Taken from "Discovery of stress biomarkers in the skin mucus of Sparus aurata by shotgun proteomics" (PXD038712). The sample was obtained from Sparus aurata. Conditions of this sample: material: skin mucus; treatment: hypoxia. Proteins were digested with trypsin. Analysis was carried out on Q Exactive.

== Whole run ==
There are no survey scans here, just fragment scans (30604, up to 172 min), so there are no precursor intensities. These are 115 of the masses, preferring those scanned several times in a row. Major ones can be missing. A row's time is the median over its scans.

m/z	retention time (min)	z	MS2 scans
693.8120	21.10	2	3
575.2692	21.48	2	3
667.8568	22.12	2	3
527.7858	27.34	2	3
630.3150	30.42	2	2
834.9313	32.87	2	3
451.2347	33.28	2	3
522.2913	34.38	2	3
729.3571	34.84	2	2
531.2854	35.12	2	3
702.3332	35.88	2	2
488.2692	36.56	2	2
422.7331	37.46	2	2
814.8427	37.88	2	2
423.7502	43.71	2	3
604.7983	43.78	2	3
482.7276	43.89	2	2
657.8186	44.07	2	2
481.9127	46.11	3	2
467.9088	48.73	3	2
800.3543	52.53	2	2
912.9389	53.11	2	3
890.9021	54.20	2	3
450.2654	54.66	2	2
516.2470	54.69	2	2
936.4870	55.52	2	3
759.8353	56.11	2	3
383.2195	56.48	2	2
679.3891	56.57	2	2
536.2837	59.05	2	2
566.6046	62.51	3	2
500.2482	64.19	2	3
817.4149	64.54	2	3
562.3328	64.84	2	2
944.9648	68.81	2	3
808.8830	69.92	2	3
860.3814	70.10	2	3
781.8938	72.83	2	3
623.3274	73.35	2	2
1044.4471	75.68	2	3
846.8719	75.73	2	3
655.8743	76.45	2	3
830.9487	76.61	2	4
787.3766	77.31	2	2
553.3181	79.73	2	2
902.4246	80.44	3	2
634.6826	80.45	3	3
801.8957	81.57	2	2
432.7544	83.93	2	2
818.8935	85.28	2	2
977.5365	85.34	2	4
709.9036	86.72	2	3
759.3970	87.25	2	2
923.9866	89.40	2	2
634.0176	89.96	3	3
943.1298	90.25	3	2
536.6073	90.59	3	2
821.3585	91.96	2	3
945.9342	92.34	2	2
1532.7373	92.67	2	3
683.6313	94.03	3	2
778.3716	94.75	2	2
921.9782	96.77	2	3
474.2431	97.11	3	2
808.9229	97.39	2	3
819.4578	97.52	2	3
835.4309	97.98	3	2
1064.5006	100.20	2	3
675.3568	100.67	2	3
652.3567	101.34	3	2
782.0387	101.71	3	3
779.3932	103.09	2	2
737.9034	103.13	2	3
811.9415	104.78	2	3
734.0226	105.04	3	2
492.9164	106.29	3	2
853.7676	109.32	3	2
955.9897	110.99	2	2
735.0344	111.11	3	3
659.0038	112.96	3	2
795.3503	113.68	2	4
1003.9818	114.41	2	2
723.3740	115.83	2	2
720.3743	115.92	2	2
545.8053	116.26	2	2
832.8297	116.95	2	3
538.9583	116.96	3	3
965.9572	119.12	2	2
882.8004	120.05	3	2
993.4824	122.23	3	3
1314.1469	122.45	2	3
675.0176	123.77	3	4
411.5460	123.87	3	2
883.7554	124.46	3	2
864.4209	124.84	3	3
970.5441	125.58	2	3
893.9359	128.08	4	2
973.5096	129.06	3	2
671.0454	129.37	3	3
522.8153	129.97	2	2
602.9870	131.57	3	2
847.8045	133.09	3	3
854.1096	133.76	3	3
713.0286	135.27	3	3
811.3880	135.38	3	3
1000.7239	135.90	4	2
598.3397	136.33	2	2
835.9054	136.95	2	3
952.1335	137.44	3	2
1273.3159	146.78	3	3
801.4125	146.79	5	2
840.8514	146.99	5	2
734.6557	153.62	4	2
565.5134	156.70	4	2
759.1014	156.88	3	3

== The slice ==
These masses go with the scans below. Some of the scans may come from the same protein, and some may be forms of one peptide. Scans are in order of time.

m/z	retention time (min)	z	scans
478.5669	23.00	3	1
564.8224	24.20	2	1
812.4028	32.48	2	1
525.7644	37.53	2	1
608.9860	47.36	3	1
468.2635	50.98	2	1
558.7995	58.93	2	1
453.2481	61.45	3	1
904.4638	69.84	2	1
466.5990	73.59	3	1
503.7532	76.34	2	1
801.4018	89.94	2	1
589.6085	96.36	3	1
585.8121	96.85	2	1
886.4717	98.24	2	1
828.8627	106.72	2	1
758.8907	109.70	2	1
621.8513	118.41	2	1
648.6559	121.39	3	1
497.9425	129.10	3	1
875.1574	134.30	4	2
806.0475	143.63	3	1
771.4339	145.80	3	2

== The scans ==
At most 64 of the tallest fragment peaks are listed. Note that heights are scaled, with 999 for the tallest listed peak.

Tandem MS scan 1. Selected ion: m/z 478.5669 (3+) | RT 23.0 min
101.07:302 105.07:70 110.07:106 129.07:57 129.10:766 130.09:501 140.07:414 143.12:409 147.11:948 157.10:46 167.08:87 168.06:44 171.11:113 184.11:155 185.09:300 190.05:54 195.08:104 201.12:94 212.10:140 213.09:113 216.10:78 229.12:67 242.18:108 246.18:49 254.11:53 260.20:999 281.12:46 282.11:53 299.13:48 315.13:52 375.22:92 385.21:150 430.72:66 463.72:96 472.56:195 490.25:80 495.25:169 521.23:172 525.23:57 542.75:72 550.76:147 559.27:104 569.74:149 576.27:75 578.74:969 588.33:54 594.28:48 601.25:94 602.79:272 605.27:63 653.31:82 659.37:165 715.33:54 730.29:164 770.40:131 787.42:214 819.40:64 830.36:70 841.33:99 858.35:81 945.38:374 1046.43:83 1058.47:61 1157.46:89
ID: QTSQERVDDDLK
Assignment confidence: 0.99
Peak annotations: y1 at 147.11, y2 at 260.20, y3 at 375.22, y4 at 490.25, y5 at 605.27, y7^2 at 430.72, y8^2 at 495.25, y9^2 at 559.27, y10^2 at 602.79, y11^2 at 653.31, y1-H2O at 129.10, y1-NH3 at 130.09, y2-H2O at 242.18, y9-NH3^2 at 550.76, b2-H2O at 212.10, b2-NH3 at 213.09, b3-H2O at 299.13, b8-H2O^2 at 463.72, b9-H2O^2 at 521.23, b10-NH3 at 1157.46, b10-H2O^2 at 578.74, a1 at 101.07, p-H2O^3 at 472.56, int DL-CO at 201.12, int SQ at 216.10, int DL at 229.12

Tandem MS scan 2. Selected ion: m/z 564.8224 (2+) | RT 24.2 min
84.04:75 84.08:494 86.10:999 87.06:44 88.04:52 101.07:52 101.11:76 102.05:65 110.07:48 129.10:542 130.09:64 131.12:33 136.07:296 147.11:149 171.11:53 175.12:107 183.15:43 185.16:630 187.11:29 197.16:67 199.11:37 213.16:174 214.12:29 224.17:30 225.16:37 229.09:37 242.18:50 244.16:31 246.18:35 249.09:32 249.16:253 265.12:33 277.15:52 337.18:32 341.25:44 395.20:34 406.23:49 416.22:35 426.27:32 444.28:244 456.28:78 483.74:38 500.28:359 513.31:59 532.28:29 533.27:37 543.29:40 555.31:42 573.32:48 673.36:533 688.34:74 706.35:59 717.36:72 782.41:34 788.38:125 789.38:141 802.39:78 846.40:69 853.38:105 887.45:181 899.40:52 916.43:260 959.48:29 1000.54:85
ID: KLVDPTTAQR
Assignment confidence: 0.99
Peak annotations: y1 at 175.12, y6 at 673.36, y6^2 at 337.18, y7 at 788.38, y8 at 887.45, y9 at 1000.54, b2 at 242.18, b3 at 341.25, b4 at 456.28, b2-H2O at 224.17, b2-NH3 at 225.16, a1 at 101.11, Q-NH3 immonium at 84.04, K-NH3 immonium at 84.08, L/I immonium at 86.10, D immonium at 88.04, Q immonium at 101.07

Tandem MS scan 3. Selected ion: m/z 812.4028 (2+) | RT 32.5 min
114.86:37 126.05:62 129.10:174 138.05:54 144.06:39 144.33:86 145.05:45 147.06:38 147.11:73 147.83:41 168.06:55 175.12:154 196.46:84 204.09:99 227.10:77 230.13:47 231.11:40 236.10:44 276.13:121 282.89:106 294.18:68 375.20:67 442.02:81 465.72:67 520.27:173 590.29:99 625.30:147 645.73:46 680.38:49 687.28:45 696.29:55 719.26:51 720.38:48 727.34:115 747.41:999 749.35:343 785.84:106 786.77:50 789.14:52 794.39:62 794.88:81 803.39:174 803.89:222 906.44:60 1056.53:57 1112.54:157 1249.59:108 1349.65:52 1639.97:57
ID: QFVHGNTIHGSGQNK
Assignment confidence: 0.90
Peak annotations: y1 at 147.11, y6 at 590.29, y7 at 727.34, y11 at 1112.54, y12 at 1249.59, y12^2 at 625.30, b2 at 276.13, b3 at 375.20, y1-H2O at 129.10, p-H2O^2 at 803.39, p-NH3^2 at 803.89

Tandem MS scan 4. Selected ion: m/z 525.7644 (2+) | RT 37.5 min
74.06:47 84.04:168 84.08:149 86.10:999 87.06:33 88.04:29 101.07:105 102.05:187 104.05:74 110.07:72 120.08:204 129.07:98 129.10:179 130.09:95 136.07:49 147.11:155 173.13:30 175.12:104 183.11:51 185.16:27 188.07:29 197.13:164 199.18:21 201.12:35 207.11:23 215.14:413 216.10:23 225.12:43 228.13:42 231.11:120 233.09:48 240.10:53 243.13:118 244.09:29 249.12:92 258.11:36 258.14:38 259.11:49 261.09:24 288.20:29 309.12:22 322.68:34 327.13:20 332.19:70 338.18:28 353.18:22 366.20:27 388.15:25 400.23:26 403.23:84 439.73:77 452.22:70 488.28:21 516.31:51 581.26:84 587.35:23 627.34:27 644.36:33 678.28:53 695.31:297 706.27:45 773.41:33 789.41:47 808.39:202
ID: EIINENYR
Assignment confidence: 0.99
Peak annotations: y1 at 175.12, y2 at 338.18, y3 at 452.22, y4 at 581.26, y5 at 695.31, y6 at 808.39, b2 at 243.13, y5-NH3 at 678.28, b2-H2O at 225.12, a1 at 102.05, a2 at 215.14, int NE-CO at 216.10, int IN at 228.13, int NE at 244.09, E-H2O immonium at 84.04, L/I immonium at 86.10, N immonium at 87.06, Y immonium at 136.07

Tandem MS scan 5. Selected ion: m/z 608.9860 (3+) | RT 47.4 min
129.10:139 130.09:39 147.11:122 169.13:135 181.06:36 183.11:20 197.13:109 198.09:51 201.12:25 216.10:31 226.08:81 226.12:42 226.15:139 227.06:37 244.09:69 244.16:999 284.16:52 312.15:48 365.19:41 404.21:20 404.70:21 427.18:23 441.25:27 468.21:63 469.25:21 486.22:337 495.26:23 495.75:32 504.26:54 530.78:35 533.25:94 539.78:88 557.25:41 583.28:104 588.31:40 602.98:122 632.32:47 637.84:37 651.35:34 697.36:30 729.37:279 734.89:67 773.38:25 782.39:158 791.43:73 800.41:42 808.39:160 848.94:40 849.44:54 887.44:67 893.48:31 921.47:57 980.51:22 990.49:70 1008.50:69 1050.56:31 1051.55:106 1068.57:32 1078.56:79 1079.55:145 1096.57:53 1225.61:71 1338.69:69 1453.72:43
ID: QDISRPQLSAPVSSDPK
Assignment confidence: 0.99
Peak annotations: y1 at 147.11, y2 at 244.16, y5 at 533.25, y6 at 632.32, y7 at 729.37, y7^2 at 365.19, y8 at 800.41, y9 at 887.44, y14^2 at 734.89, y15^2 at 791.43, y16^2 at 848.94, b2 at 244.09, b6 at 697.36, b10 at 1096.57, y1-H2O at 129.10, y1-NH3 at 130.09, y2-H2O at 226.15, b2-H2O at 226.08, b2-NH3 at 227.06, b4-NH3 at 427.18, b5-NH3 at 583.28, b7-NH3 at 808.39, b7-H2O^2 at 404.21, b7-NH3^2 at 404.70, b8-NH3 at 921.47, b9-NH3 at 1008.50, b9-H2O^2 at 504.26, b10-H2O at 1078.56, b10-NH3 at 1079.55, b10-H2O^2 at 539.78, b11-H2O^2 at 588.31, b12-H2O^2 at 637.84, b15-H2O^2 at 782.39, a2 at 216.10, a10 at 1068.57, p-H2O^3 at 602.98, int PV-CO at 169.13, int IS-H2O at 183.11, int PV at 197.13, int IS at 201.12, int PQ at 226.12, int PVS at 284.16, int SRPQ at 469.25, int PVSSD at 486.22, y16^2 13C at 849.44

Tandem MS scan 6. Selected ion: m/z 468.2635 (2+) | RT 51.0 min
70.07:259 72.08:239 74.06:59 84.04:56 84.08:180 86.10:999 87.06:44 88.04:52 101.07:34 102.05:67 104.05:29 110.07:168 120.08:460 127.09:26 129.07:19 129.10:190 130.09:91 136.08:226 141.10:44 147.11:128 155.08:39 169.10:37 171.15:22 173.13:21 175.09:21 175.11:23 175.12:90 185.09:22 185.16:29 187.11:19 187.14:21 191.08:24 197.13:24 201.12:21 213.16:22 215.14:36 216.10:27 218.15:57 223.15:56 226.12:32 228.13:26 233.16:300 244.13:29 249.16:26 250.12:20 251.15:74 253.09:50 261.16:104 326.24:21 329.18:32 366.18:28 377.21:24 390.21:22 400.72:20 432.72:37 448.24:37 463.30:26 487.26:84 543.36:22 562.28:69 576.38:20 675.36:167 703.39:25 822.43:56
ID: LFLNTEAK
Assignment confidence: 0.99
Peak annotations: y1 at 147.11, y2 at 218.15, y4 at 448.24, y5 at 562.28, y6 at 675.36, y7 at 822.43, b2 at 261.16, y1-H2O at 129.10, y1-NH3 at 130.09, y2-NH3 at 201.12, y3-H2O at 329.18, a2 at 233.16, int NT at 216.10, int LN at 228.13, T immonium at 74.06, E-H2O immonium at 84.04, K-NH3 immonium at 84.08, L/I immonium at 86.10, N immonium at 87.06, E immonium at 102.05, F immonium at 120.08

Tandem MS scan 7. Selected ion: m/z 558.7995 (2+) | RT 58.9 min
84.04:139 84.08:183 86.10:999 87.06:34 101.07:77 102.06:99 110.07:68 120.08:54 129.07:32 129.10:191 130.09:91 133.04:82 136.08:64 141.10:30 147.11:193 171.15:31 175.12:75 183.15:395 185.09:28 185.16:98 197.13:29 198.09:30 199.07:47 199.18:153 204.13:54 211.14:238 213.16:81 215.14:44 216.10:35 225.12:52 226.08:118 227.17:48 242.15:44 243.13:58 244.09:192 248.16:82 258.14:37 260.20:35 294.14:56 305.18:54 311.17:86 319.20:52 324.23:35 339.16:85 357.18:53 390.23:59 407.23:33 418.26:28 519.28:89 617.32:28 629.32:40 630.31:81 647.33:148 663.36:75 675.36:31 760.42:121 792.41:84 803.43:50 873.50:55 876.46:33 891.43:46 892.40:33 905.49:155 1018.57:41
ID: ENLLQEAATK
Assignment confidence: 0.99
Peak annotations: y1 at 147.11, y2 at 248.16, y3 at 319.20, y4 at 390.23, y5 at 519.28, y6 at 647.33, y7 at 760.42, y8 at 873.50, b2 at 244.09, b3 at 357.18, y1-H2O at 129.10, y1-NH3 at 130.09, y6-H2O at 629.32, y6-NH3 at 630.31, b2-H2O at 226.08, b3-H2O at 339.16, a1 at 102.06, a2 at 216.10, int LL-CO at 199.18, int LL at 227.17, int LQ at 242.15, E-H2O immonium at 84.04, K-NH3 immonium at 84.08, L/I immonium at 86.10, N immonium at 87.06, Q immonium at 101.07

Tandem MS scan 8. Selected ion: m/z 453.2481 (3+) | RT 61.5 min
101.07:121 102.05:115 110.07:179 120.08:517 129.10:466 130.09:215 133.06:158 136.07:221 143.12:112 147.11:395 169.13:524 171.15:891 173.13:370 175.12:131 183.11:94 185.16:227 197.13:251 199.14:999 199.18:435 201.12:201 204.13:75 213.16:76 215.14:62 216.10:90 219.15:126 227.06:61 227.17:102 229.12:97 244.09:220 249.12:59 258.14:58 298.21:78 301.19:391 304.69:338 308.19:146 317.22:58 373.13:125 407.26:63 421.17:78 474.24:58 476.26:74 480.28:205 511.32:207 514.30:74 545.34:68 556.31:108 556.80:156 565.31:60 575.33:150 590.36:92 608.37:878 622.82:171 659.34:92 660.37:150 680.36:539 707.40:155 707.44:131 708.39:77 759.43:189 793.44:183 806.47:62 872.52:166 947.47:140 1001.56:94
ID: IDQELVDRIEK
Assignment confidence: 0.99
Peak annotations: y1 at 147.11, y4 at 545.34, y5 at 660.37, y6 at 759.43, y7 at 872.52, y8 at 1001.56, y9^2 at 565.31, y10^2 at 622.82, b2 at 229.12, y1-H2O at 129.10, y1-NH3 at 130.09, y2-H2O at 258.14, y9-H2O^2 at 556.31, y9-NH3^2 at 556.80, b6-H2O at 680.36, a2 at 201.12, int DQE at 373.13, Q immonium at 101.07, E immonium at 102.05
Probably co-isolated: VVVPPLPGK, 2+, precursor 453.29. Ions: b2 at 199.14, y2 at 204.13, b3 at 298.21, y3 at 301.19, y5 at 511.32, y6 at 608.37, y7 at 707.44

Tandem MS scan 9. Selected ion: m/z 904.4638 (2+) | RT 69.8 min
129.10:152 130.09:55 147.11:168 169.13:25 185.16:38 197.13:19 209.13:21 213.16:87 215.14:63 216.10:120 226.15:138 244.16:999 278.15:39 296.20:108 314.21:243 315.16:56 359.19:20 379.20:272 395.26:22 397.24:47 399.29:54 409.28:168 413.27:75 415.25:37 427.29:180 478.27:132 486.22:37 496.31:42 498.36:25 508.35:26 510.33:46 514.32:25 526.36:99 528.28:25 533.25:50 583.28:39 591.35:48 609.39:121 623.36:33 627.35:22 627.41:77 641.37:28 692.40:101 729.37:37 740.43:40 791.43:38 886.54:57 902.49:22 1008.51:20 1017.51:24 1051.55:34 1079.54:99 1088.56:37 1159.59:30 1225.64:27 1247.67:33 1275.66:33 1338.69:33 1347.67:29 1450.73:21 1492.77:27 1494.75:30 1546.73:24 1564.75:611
Compared with scan 5, this peptide measures about 17.02 Da lighter. Shared peaks include scan 5's y1, y2, y5, y7 and y15^2. Moved by the same mass: that scan's b10 to 1079.54.
ID: (-17.03)-QDISRPQLSAPVSSDPK
Assignment confidence: 0.99
Peak annotations: y1 at 147.11, y2 at 244.16, y3 at 359.19, y5 at 533.25, y7 at 729.37, y12 at 1225.64, y15^2 at 791.43, b5 at 583.28, b9 at 1008.51, b10 at 1079.54, b12 at 1275.66, b15 at 1564.75, y1-H2O at 129.10, y1-NH3 at 130.09, y2-H2O at 226.15, b15-H2O at 1546.73, a10 at 1051.55, a12 at 1247.67, int PV-CO at 169.13, int PV at 197.13, int PVSSD at 486.22

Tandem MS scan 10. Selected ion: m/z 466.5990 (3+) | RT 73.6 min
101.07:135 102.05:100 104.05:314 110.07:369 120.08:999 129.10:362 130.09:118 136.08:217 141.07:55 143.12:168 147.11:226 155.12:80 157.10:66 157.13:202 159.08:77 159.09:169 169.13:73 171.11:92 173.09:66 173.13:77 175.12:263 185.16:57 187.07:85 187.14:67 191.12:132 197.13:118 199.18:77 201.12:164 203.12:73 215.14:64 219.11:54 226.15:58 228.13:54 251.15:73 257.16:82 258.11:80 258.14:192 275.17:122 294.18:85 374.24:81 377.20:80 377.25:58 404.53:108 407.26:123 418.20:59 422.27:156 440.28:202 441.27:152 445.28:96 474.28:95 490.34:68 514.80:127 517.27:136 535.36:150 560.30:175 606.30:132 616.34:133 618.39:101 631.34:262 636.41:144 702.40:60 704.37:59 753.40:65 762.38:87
ID: KPPVLTMADAVQK
Assignment confidence: 0.99
Peak annotations: y1 at 147.11, y2 at 275.17, y3 at 374.24, y4 at 445.28, y5 at 560.30, y6 at 631.34, y7 at 762.38, b2 at 226.15, b4 at 422.27, b5 at 535.36, b6 at 636.41, y1-H2O at 129.10, y1-NH3 at 130.09, y2-H2O at 257.16, y2-NH3 at 258.14, b6-H2O at 618.39, int ADA at 258.11, int PPV at 294.18, int PPVL at 407.26, Q immonium at 101.07, M immonium at 104.05

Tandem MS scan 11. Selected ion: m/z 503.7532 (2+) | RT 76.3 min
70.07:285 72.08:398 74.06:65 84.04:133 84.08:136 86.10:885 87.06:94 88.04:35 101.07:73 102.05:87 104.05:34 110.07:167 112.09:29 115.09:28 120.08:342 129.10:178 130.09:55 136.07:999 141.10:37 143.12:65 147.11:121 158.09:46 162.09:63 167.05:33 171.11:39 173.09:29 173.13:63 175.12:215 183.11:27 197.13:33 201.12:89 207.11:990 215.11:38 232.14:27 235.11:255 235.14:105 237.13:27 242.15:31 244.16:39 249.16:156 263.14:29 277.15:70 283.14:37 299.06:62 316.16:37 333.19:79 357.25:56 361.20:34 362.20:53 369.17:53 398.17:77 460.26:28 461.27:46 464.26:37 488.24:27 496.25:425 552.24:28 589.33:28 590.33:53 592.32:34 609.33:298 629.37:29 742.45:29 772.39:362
ID: SFYLYTGR
Assignment confidence: 0.99
Peak annotations: y1 at 175.12, y2 at 232.14, y3 at 333.19, y4 at 496.25, y5 at 609.33, y6 at 772.39, b2 at 235.11, b3 at 398.17, y1-NH3 at 158.09, y2-NH3 at 215.11, y3-NH3 at 316.16, a2 at 207.11, int YL-CO at 249.16, int YL at 277.15, T immonium at 74.06, L/I immonium at 86.10, R-NH3 immonium at 112.09, F immonium at 120.08, Y immonium at 136.07

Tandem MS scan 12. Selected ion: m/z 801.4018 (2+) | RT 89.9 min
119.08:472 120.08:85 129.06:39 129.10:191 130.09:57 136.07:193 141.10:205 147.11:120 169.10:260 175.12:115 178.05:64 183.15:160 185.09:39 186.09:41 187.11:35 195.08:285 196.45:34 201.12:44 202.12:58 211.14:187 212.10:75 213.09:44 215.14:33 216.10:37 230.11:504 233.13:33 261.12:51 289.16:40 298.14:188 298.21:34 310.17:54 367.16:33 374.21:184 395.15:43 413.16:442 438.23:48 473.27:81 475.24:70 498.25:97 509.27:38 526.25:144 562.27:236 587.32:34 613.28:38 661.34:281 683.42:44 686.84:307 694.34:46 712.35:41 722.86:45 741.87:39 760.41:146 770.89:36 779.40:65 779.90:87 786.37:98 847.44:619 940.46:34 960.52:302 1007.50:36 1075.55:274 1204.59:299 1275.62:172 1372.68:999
ID: TQPAEDISVVSWNR
Assignment confidence: 0.99
Peak annotations: y1 at 175.12, y2 at 289.16, y3 at 475.24, y4 at 562.27, y5 at 661.34, y6 at 760.41, y7 at 847.44, y8 at 960.52, y9 at 1075.55, y10 at 1204.59, y11 at 1275.62, y12 at 1372.68, y12^2 at 686.84, b2 at 230.11, y13-H2O^2 at 741.87, b2-H2O at 212.10, b2-NH3 at 213.09, a2 at 202.12, int PA-CO at 141.10, int PA at 169.10, int SV at 187.11, int IS at 201.12, int PAE at 298.14, int PAED at 413.16, int PAEDI at 526.25, int PAEDIS at 613.28

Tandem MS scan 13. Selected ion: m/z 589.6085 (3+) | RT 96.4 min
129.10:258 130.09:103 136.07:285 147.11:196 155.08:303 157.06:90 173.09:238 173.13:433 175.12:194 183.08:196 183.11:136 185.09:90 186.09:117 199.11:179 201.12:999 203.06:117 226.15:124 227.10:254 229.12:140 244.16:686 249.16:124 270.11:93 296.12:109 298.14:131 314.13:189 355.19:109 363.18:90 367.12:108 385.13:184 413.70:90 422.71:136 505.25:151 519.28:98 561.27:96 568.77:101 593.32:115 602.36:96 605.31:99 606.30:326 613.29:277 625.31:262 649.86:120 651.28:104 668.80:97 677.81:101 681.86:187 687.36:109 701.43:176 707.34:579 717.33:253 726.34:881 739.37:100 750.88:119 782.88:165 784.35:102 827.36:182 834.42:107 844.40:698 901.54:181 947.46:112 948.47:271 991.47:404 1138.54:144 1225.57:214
ID: ISDPESFFHTTGC(+57.02)LR
Assignment confidence: 0.99
Peak annotations: y1 at 175.12, y4 at 505.25, y5 at 606.30, y6 at 707.34, y7 at 844.40, y7^2 at 422.71, y8 at 991.47, y9 at 1138.54, y10 at 1225.57, y10^2 at 613.29, y11^2 at 677.81, y12^2 at 726.34, y14^2 at 827.36, b2 at 201.12, y7-H2O^2 at 413.70, y11-H2O^2 at 668.80, y12-H2O^2 at 717.33, b2-H2O at 183.11, b3-H2O at 298.14, a2 at 173.13, int PE-CO at 199.11, int SD at 203.06, int PE at 227.10, int PES-H2O at 296.12, int PES at 314.13

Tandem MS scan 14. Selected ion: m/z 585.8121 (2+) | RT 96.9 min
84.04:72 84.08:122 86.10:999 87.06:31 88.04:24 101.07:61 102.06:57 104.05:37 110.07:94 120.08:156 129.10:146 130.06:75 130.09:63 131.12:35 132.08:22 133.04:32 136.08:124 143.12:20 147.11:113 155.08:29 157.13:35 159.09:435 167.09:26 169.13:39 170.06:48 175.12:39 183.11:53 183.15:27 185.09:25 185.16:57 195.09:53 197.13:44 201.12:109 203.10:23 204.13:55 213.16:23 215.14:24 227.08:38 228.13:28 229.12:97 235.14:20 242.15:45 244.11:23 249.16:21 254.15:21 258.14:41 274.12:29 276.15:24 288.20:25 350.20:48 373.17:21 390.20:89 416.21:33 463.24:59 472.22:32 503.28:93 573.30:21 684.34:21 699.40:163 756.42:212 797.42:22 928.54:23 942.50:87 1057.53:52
ID: IDWGPVLNEK
Assignment confidence: 0.99
Peak annotations: y1 at 147.11, y2 at 276.15, y3 at 390.20, y4 at 503.28, y6 at 699.40, y6^2 at 350.20, y7 at 756.42, y8 at 942.50, y9 at 1057.53, b2 at 229.12, b4 at 472.22, y1-H2O at 129.10, y1-NH3 at 130.09, y2-H2O at 258.14, y3-NH3 at 373.17, y8-NH3^2 at 463.24, a2 at 201.12, int GP at 155.08, int PV-CO at 169.13, int VL-CO at 185.16, int PV at 197.13, int VL at 213.16, int LN at 228.13, int WG at 244.11, int GPV at 254.15, E-H2O immonium at 84.04, K-NH3 immonium at 84.08, L/I immonium at 86.10, N immonium at 87.06, D immonium at 88.04, E immonium at 102.06, W immonium at 159.09

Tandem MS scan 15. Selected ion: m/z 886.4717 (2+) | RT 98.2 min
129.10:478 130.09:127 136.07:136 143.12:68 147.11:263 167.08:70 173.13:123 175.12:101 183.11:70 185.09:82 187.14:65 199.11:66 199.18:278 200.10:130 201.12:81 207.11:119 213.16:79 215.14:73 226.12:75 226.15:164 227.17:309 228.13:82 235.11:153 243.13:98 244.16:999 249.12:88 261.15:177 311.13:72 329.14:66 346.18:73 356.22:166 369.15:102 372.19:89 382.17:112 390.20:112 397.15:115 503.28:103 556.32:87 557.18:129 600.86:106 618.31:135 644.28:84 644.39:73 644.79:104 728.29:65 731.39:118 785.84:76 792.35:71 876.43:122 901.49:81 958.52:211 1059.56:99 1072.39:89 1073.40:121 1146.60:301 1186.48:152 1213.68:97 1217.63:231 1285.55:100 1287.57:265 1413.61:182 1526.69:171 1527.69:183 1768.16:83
ID: LLEAQASTGGIIDIENK
Assignment confidence: 0.99
Peak annotations: y1 at 147.11, y2 at 261.15, y3 at 390.20, y4 at 503.28, y5 at 618.31, y6 at 731.39, y8 at 901.49, y9 at 958.52, y10 at 1059.56, y11 at 1146.60, y12 at 1217.63, b2 at 227.17, b3 at 356.22, y1-H2O at 129.10, y1-NH3 at 130.09, y3-H2O at 372.19, a2 at 199.18, int GGI at 228.13, int EAQ-H2O at 311.13, int EAQ at 329.14

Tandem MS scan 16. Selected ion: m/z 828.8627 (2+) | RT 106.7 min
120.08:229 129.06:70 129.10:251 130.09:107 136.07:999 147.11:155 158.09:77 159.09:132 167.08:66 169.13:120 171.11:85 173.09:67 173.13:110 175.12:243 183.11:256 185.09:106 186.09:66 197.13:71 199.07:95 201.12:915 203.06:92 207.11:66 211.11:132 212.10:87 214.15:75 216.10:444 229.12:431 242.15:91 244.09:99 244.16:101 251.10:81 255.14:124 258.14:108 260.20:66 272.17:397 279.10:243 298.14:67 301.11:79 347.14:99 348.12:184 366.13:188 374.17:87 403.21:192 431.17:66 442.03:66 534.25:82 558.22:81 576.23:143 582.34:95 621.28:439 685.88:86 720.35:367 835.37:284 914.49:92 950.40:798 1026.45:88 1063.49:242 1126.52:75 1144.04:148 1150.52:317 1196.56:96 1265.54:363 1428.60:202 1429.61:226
ID: EVYDSIDDVSMMPR
Assignment confidence: 0.99
Peak annotations: y1 at 175.12, y2 at 272.17, y3 at 403.21, y4 at 534.25, y5 at 621.28, y6 at 720.35, y7 at 835.37, y8 at 950.40, y9 at 1063.49, y10 at 1150.52, y11 at 1265.54, y12 at 1428.60, b2 at 229.12, y1-NH3 at 158.09, y2-NH3 at 255.14, b2-H2O at 211.11, b3-H2O at 374.17, b5-H2O at 576.23, a2 at 201.12, int DS at 203.06, int YD-CO at 251.10, int YD at 279.10, int YDS-H2O at 348.12, int YDS at 366.13, int DSID at 431.17, Y immonium at 136.07, y12 13C at 1429.61

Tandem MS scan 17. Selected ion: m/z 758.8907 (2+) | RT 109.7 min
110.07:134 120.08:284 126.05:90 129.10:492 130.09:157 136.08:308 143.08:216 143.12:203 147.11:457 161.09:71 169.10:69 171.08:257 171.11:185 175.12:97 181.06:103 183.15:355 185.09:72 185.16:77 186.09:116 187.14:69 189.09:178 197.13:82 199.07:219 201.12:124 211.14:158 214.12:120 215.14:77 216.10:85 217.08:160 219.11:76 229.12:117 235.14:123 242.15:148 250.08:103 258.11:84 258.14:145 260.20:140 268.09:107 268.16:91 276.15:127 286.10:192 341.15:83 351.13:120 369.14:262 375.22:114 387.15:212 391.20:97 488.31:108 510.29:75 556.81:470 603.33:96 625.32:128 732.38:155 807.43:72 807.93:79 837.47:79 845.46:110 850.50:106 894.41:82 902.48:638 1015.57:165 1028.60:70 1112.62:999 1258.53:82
ID: ESSTPLGLEDLVEK
Assignment confidence: 0.99
Peak annotations: y1 at 147.11, y2 at 276.15, y3 at 375.22, y4 at 488.31, y5 at 603.33, y6 at 732.38, y7 at 845.46, y8 at 902.48, y9 at 1015.57, y10 at 1112.62, y10^2 at 556.81, b2 at 217.08, y1-H2O at 129.10, y1-NH3 at 130.09, y2-H2O at 258.14, b2-H2O at 199.07, b3-H2O at 286.10, b4-H2O at 387.15, a2 at 189.09, int LG-CO at 143.12, int LG at 171.11, int PL-CO at 183.15, int DL-CO at 201.12, int PL at 211.14, int DL at 229.12, int PLG at 268.16, int PLGLE at 510.29, int PLGLED at 625.32

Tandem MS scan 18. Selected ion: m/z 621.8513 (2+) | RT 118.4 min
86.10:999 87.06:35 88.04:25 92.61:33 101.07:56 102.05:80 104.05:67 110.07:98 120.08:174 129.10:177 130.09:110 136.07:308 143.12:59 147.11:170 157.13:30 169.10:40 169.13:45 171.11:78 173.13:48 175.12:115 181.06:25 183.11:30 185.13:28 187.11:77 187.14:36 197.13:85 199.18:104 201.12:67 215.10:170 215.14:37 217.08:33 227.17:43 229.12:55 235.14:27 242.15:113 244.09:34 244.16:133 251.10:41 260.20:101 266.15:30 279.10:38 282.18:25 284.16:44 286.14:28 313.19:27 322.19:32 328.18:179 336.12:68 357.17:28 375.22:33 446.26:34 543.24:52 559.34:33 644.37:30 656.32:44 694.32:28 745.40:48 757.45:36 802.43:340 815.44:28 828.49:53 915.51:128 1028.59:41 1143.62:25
ID: VDLLGGELADIK
Assignment confidence: 0.99
Peak annotations: y1 at 147.11, y2 at 260.20, y3 at 375.22, y4 at 446.26, y5 at 559.34, y7 at 745.40, y8 at 802.43, y9 at 915.51, y10 at 1028.59, y11 at 1143.62, b2 at 215.10, b3 at 328.18, y1-H2O at 129.10, y1-NH3 at 130.09, a2 at 187.11, int LG-CO at 143.12, int LA-CO at 157.13, int LG at 171.11, int LA at 185.13, int LL-CO at 199.18, int DL-CO at 201.12, int LL at 227.17, int DL at 229.12, int GGE at 244.09, int LGGE at 357.17, L/I immonium at 86.10, D immonium at 88.04, E immonium at 102.05

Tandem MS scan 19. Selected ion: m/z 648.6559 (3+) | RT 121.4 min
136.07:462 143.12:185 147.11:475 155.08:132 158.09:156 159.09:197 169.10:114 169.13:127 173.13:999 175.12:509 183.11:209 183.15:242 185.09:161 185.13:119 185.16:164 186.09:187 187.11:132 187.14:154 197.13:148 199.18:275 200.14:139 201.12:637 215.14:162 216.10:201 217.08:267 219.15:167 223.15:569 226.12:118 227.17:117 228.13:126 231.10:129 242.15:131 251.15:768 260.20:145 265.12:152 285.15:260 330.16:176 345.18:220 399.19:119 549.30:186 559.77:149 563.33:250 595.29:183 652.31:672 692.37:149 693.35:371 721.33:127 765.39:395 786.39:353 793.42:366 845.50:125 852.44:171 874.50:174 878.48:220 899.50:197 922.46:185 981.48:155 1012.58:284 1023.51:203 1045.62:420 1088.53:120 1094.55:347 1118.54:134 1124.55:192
ID: QVFMSQVTTETEFLQR
Assignment confidence: 0.99
Peak annotations: y1 at 175.12, y4 at 563.33, y5 at 692.37, y6 at 793.42, y7 at 922.46, y8 at 1023.51, y9 at 1124.55, b2 at 228.13, b6 at 721.33, y1-NH3 at 158.09, a2 at 200.14

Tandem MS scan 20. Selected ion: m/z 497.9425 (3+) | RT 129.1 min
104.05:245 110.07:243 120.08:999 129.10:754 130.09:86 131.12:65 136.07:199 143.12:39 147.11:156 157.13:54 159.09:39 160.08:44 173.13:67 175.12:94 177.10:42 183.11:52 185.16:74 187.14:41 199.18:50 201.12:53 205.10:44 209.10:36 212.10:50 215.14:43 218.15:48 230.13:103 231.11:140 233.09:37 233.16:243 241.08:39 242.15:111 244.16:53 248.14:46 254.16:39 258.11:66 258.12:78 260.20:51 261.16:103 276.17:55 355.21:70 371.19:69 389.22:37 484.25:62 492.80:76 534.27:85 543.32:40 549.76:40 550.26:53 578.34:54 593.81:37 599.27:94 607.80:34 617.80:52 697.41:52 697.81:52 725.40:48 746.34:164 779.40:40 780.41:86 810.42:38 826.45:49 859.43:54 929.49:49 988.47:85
ID: QFMTPRPLNFKL
Assignment confidence: 0.90
Peak annotations: y2 at 260.20, y4^2 at 261.16, y8^2 at 492.80, y9^2 at 543.32, b2-H2O at 258.12, b9-H2O^2 at 534.27, b10-H2O^2 at 607.80, a2 at 248.14, int TPR at 355.21, int PRPLN at 578.34, M immonium at 104.05, F immonium at 120.08

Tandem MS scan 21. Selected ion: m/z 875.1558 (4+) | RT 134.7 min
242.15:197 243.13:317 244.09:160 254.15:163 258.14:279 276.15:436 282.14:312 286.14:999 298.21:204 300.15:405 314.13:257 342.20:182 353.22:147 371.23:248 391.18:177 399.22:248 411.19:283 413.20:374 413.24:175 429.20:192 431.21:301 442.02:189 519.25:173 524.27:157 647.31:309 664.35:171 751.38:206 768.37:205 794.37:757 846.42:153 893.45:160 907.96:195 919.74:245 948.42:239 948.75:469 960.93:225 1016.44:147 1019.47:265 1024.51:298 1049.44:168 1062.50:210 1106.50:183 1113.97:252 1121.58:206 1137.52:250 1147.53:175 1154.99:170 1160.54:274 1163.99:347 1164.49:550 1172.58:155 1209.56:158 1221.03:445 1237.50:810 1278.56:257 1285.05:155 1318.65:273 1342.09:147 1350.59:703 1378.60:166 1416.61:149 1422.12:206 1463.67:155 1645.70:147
ID: EAVELLSSLDETYQHC(+57.02)GAAYIQHNTYIDEK
Assignment confidence: 0.90
Peak annotations: y2 at 276.15, y3 at 391.18, y6 at 768.37, y8 at 1019.47, y9 at 1147.53, y20^2 at 1221.03, y21^2 at 1278.56, y23^2 at 1378.60, y24^2 at 1422.12, y24^3 at 948.42, b3 at 300.15, b4 at 429.20, y2-H2O at 258.14, b3-H2O at 282.14, b4-H2O at 411.19, b5-H2O at 524.27, int VEL at 342.20, int AVEL at 413.24, y24^3 13C at 948.75

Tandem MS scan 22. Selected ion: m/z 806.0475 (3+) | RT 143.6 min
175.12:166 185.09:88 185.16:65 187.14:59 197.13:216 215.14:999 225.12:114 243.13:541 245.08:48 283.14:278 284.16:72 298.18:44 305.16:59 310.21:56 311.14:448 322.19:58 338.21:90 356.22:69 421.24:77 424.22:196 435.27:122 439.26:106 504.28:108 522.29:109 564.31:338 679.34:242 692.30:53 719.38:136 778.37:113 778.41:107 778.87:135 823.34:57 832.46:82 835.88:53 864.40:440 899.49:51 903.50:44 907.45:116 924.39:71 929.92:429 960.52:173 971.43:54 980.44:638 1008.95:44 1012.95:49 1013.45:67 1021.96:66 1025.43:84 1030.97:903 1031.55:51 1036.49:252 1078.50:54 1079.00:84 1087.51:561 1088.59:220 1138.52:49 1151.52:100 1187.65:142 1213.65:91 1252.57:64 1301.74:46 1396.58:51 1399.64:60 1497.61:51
ID: ELLTTMGDRFTDEEVDELFR
Assignment confidence: 0.99
Peak annotations: y1 at 175.12, y2 at 322.19, y3 at 435.27, y4 at 564.31, y5 at 679.34, y6 at 778.41, y7 at 907.45, y8 at 1036.49, y9 at 1151.52, y10 at 1252.57, y11 at 1399.64, y12^2 at 778.37, y13^2 at 835.88, y14^2 at 864.40, y15^2 at 929.92, y16^2 at 980.44, y17^2 at 1030.97, y18^2 at 1087.51, b2 at 243.13, b3 at 356.22, y2-NH3 at 305.16, y16-H2O^2 at 971.43, y17-H2O^2 at 1021.96, y18-H2O^2 at 1078.50, y18-NH3^2 at 1079.00, b2-H2O at 225.12, b3-H2O at 338.21, b4-H2O at 439.26, a2 at 215.14, int DE at 245.08, y12^2 13C at 778.87
Probably co-isolated: YFLVGAGAIGC(+57.02)ELLK, 2+, precursor 805.93. Ions: b2 at 311.14, b3 at 424.22, y6 at 719.38, y7 at 832.46, y8 at 903.50, y9 at 960.52, y10 at 1031.55, y12 at 1187.65

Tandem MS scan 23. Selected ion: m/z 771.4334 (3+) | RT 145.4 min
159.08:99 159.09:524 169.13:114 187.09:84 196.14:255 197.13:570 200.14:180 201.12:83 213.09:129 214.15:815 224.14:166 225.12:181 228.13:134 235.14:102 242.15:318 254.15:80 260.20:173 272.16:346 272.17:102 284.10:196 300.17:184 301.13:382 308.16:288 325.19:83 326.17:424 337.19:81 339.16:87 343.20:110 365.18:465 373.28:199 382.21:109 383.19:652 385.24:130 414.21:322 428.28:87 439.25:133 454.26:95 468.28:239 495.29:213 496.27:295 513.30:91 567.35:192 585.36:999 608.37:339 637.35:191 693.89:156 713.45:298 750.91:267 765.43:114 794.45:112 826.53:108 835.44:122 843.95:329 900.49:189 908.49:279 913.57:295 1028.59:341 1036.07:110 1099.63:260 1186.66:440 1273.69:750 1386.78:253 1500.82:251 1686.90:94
ID: QLTGLLWNLSSADSLKPDLLK
Assignment confidence: 0.99
Peak annotations: y2 at 260.20, y3 at 373.28, y5 at 585.36, y6 at 713.45, y7 at 826.53, y8 at 913.57, y9 at 1028.59, y10 at 1099.63, y11 at 1186.66, y12 at 1273.69, y12^2 at 637.35, y13 at 1386.78, y13^2 at 693.89, y14 at 1500.82, y14^2 at 750.91, y15 at 1686.90, y15^2 at 843.95, y16^2 at 900.49, y19^2 at 1036.07, b2 at 242.15, b3 at 343.20, b5 at 513.30, y5-H2O at 567.35, y15-NH3^2 at 835.44, b2-H2O at 224.14, b2-NH3 at 225.12, b3-H2O at 325.19, b3-NH3 at 326.17, b4-H2O at 382.21, b4-NH3 at 383.19, b5-H2O at 495.29, b5-NH3 at 496.27, b6-H2O at 608.37, b7-H2O at 794.45, b8-H2O at 908.49, a2 at 214.15, p-H2O^3 at 765.43, int TG at 159.08, int NL-CO at 200.14, int LS at 201.12, int PD at 213.09, int NL at 228.13, int LTG-H2O at 254.15, int LTG at 272.16, int LW-CO at 272.17, int LW at 300.17, int WN at 301.13, int LTGL at 385.24, int LWN at 414.21, int PDLL at 439.25, int LKPD at 454.26, W immonium at 159.09

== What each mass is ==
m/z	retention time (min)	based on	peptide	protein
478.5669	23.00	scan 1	QTSQERVDDDLK	evpla
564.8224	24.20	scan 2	KLVDPTTAQR	evpla
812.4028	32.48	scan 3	QFVHGNTIHGSGQNK	PKP1
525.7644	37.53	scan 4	EIINENYR	evpla
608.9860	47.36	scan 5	QDISRPQLSAPVSSDPK	evpla
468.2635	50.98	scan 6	LFLNTEAK	apobb.1
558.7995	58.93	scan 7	ENLLQEAATK	evpla
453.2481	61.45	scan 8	IDQELVDRIEK	WARS1
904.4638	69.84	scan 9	(-17.03)-QDISRPQLSAPVSSDPK	evpla
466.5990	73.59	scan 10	KPPVLTMADAVQK	evpla
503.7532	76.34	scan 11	SFYLYTGR	WARS1
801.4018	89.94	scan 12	TQPAEDISVVSWNR	SEC31B
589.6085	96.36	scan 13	ISDPESFFHTTGC(+57.02)LR	PKP1
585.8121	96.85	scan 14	IDWGPVLNEK	evpla
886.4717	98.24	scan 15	LLEAQASTGGIIDIENK	evpla
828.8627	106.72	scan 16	EVYDSIDDVSMMPR	evpla
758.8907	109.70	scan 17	ESSTPLGLEDLVEK	SEC31B
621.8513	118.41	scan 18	VDLLGGELADIK	evpla
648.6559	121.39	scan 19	QVFMSQVTTETEFLQR	SEC31B
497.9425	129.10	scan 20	QFMTPRPLNFKL	WARS1
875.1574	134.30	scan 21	EAVELLSSLDETYQHC(+57.02)GAAYIQHNTYIDEK	PKP1
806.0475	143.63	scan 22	ELLTTMGDRFTDEEVDELFR	myl12.1
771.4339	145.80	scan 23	QLTGLLWNLSSADSLKPDLLK	PKP1

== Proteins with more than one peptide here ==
- Scans 1, 2, 4, 5, 7, 9, 10, 14, 15, 16 and 18: 10 peptides of Envoplakin a (evpla, A0A671YGU6). These scans cover residues 120-143, 460-471, 486-502, 718-727, 763-774, 818-830, 1167-1174 and 1807-1833 of its 1991 residues.
- Scans 3, 13, 21 and 23: 4 peptides of Plakophilin 1b (PKP1, A0A671YUV4). These scans cover residues 218-232, 278-307, 378-398 and 419-433 of its 754 residues.
- Scans 8, 11 and 20: 3 peptides of Tryptophan--tRNA ligase, cytoplasmic (WARS1, A0A671TUI4). These scans cover residues 117-127, 160-167 and 464-475 of its 475 residues.
- Scans 12, 17 and 19: 3 peptides of Protein transport protein Sec31A (SEC31B, A0A671XY19). These scans cover residues 166-179, 425-440 and 712-725 of its 1206 residues.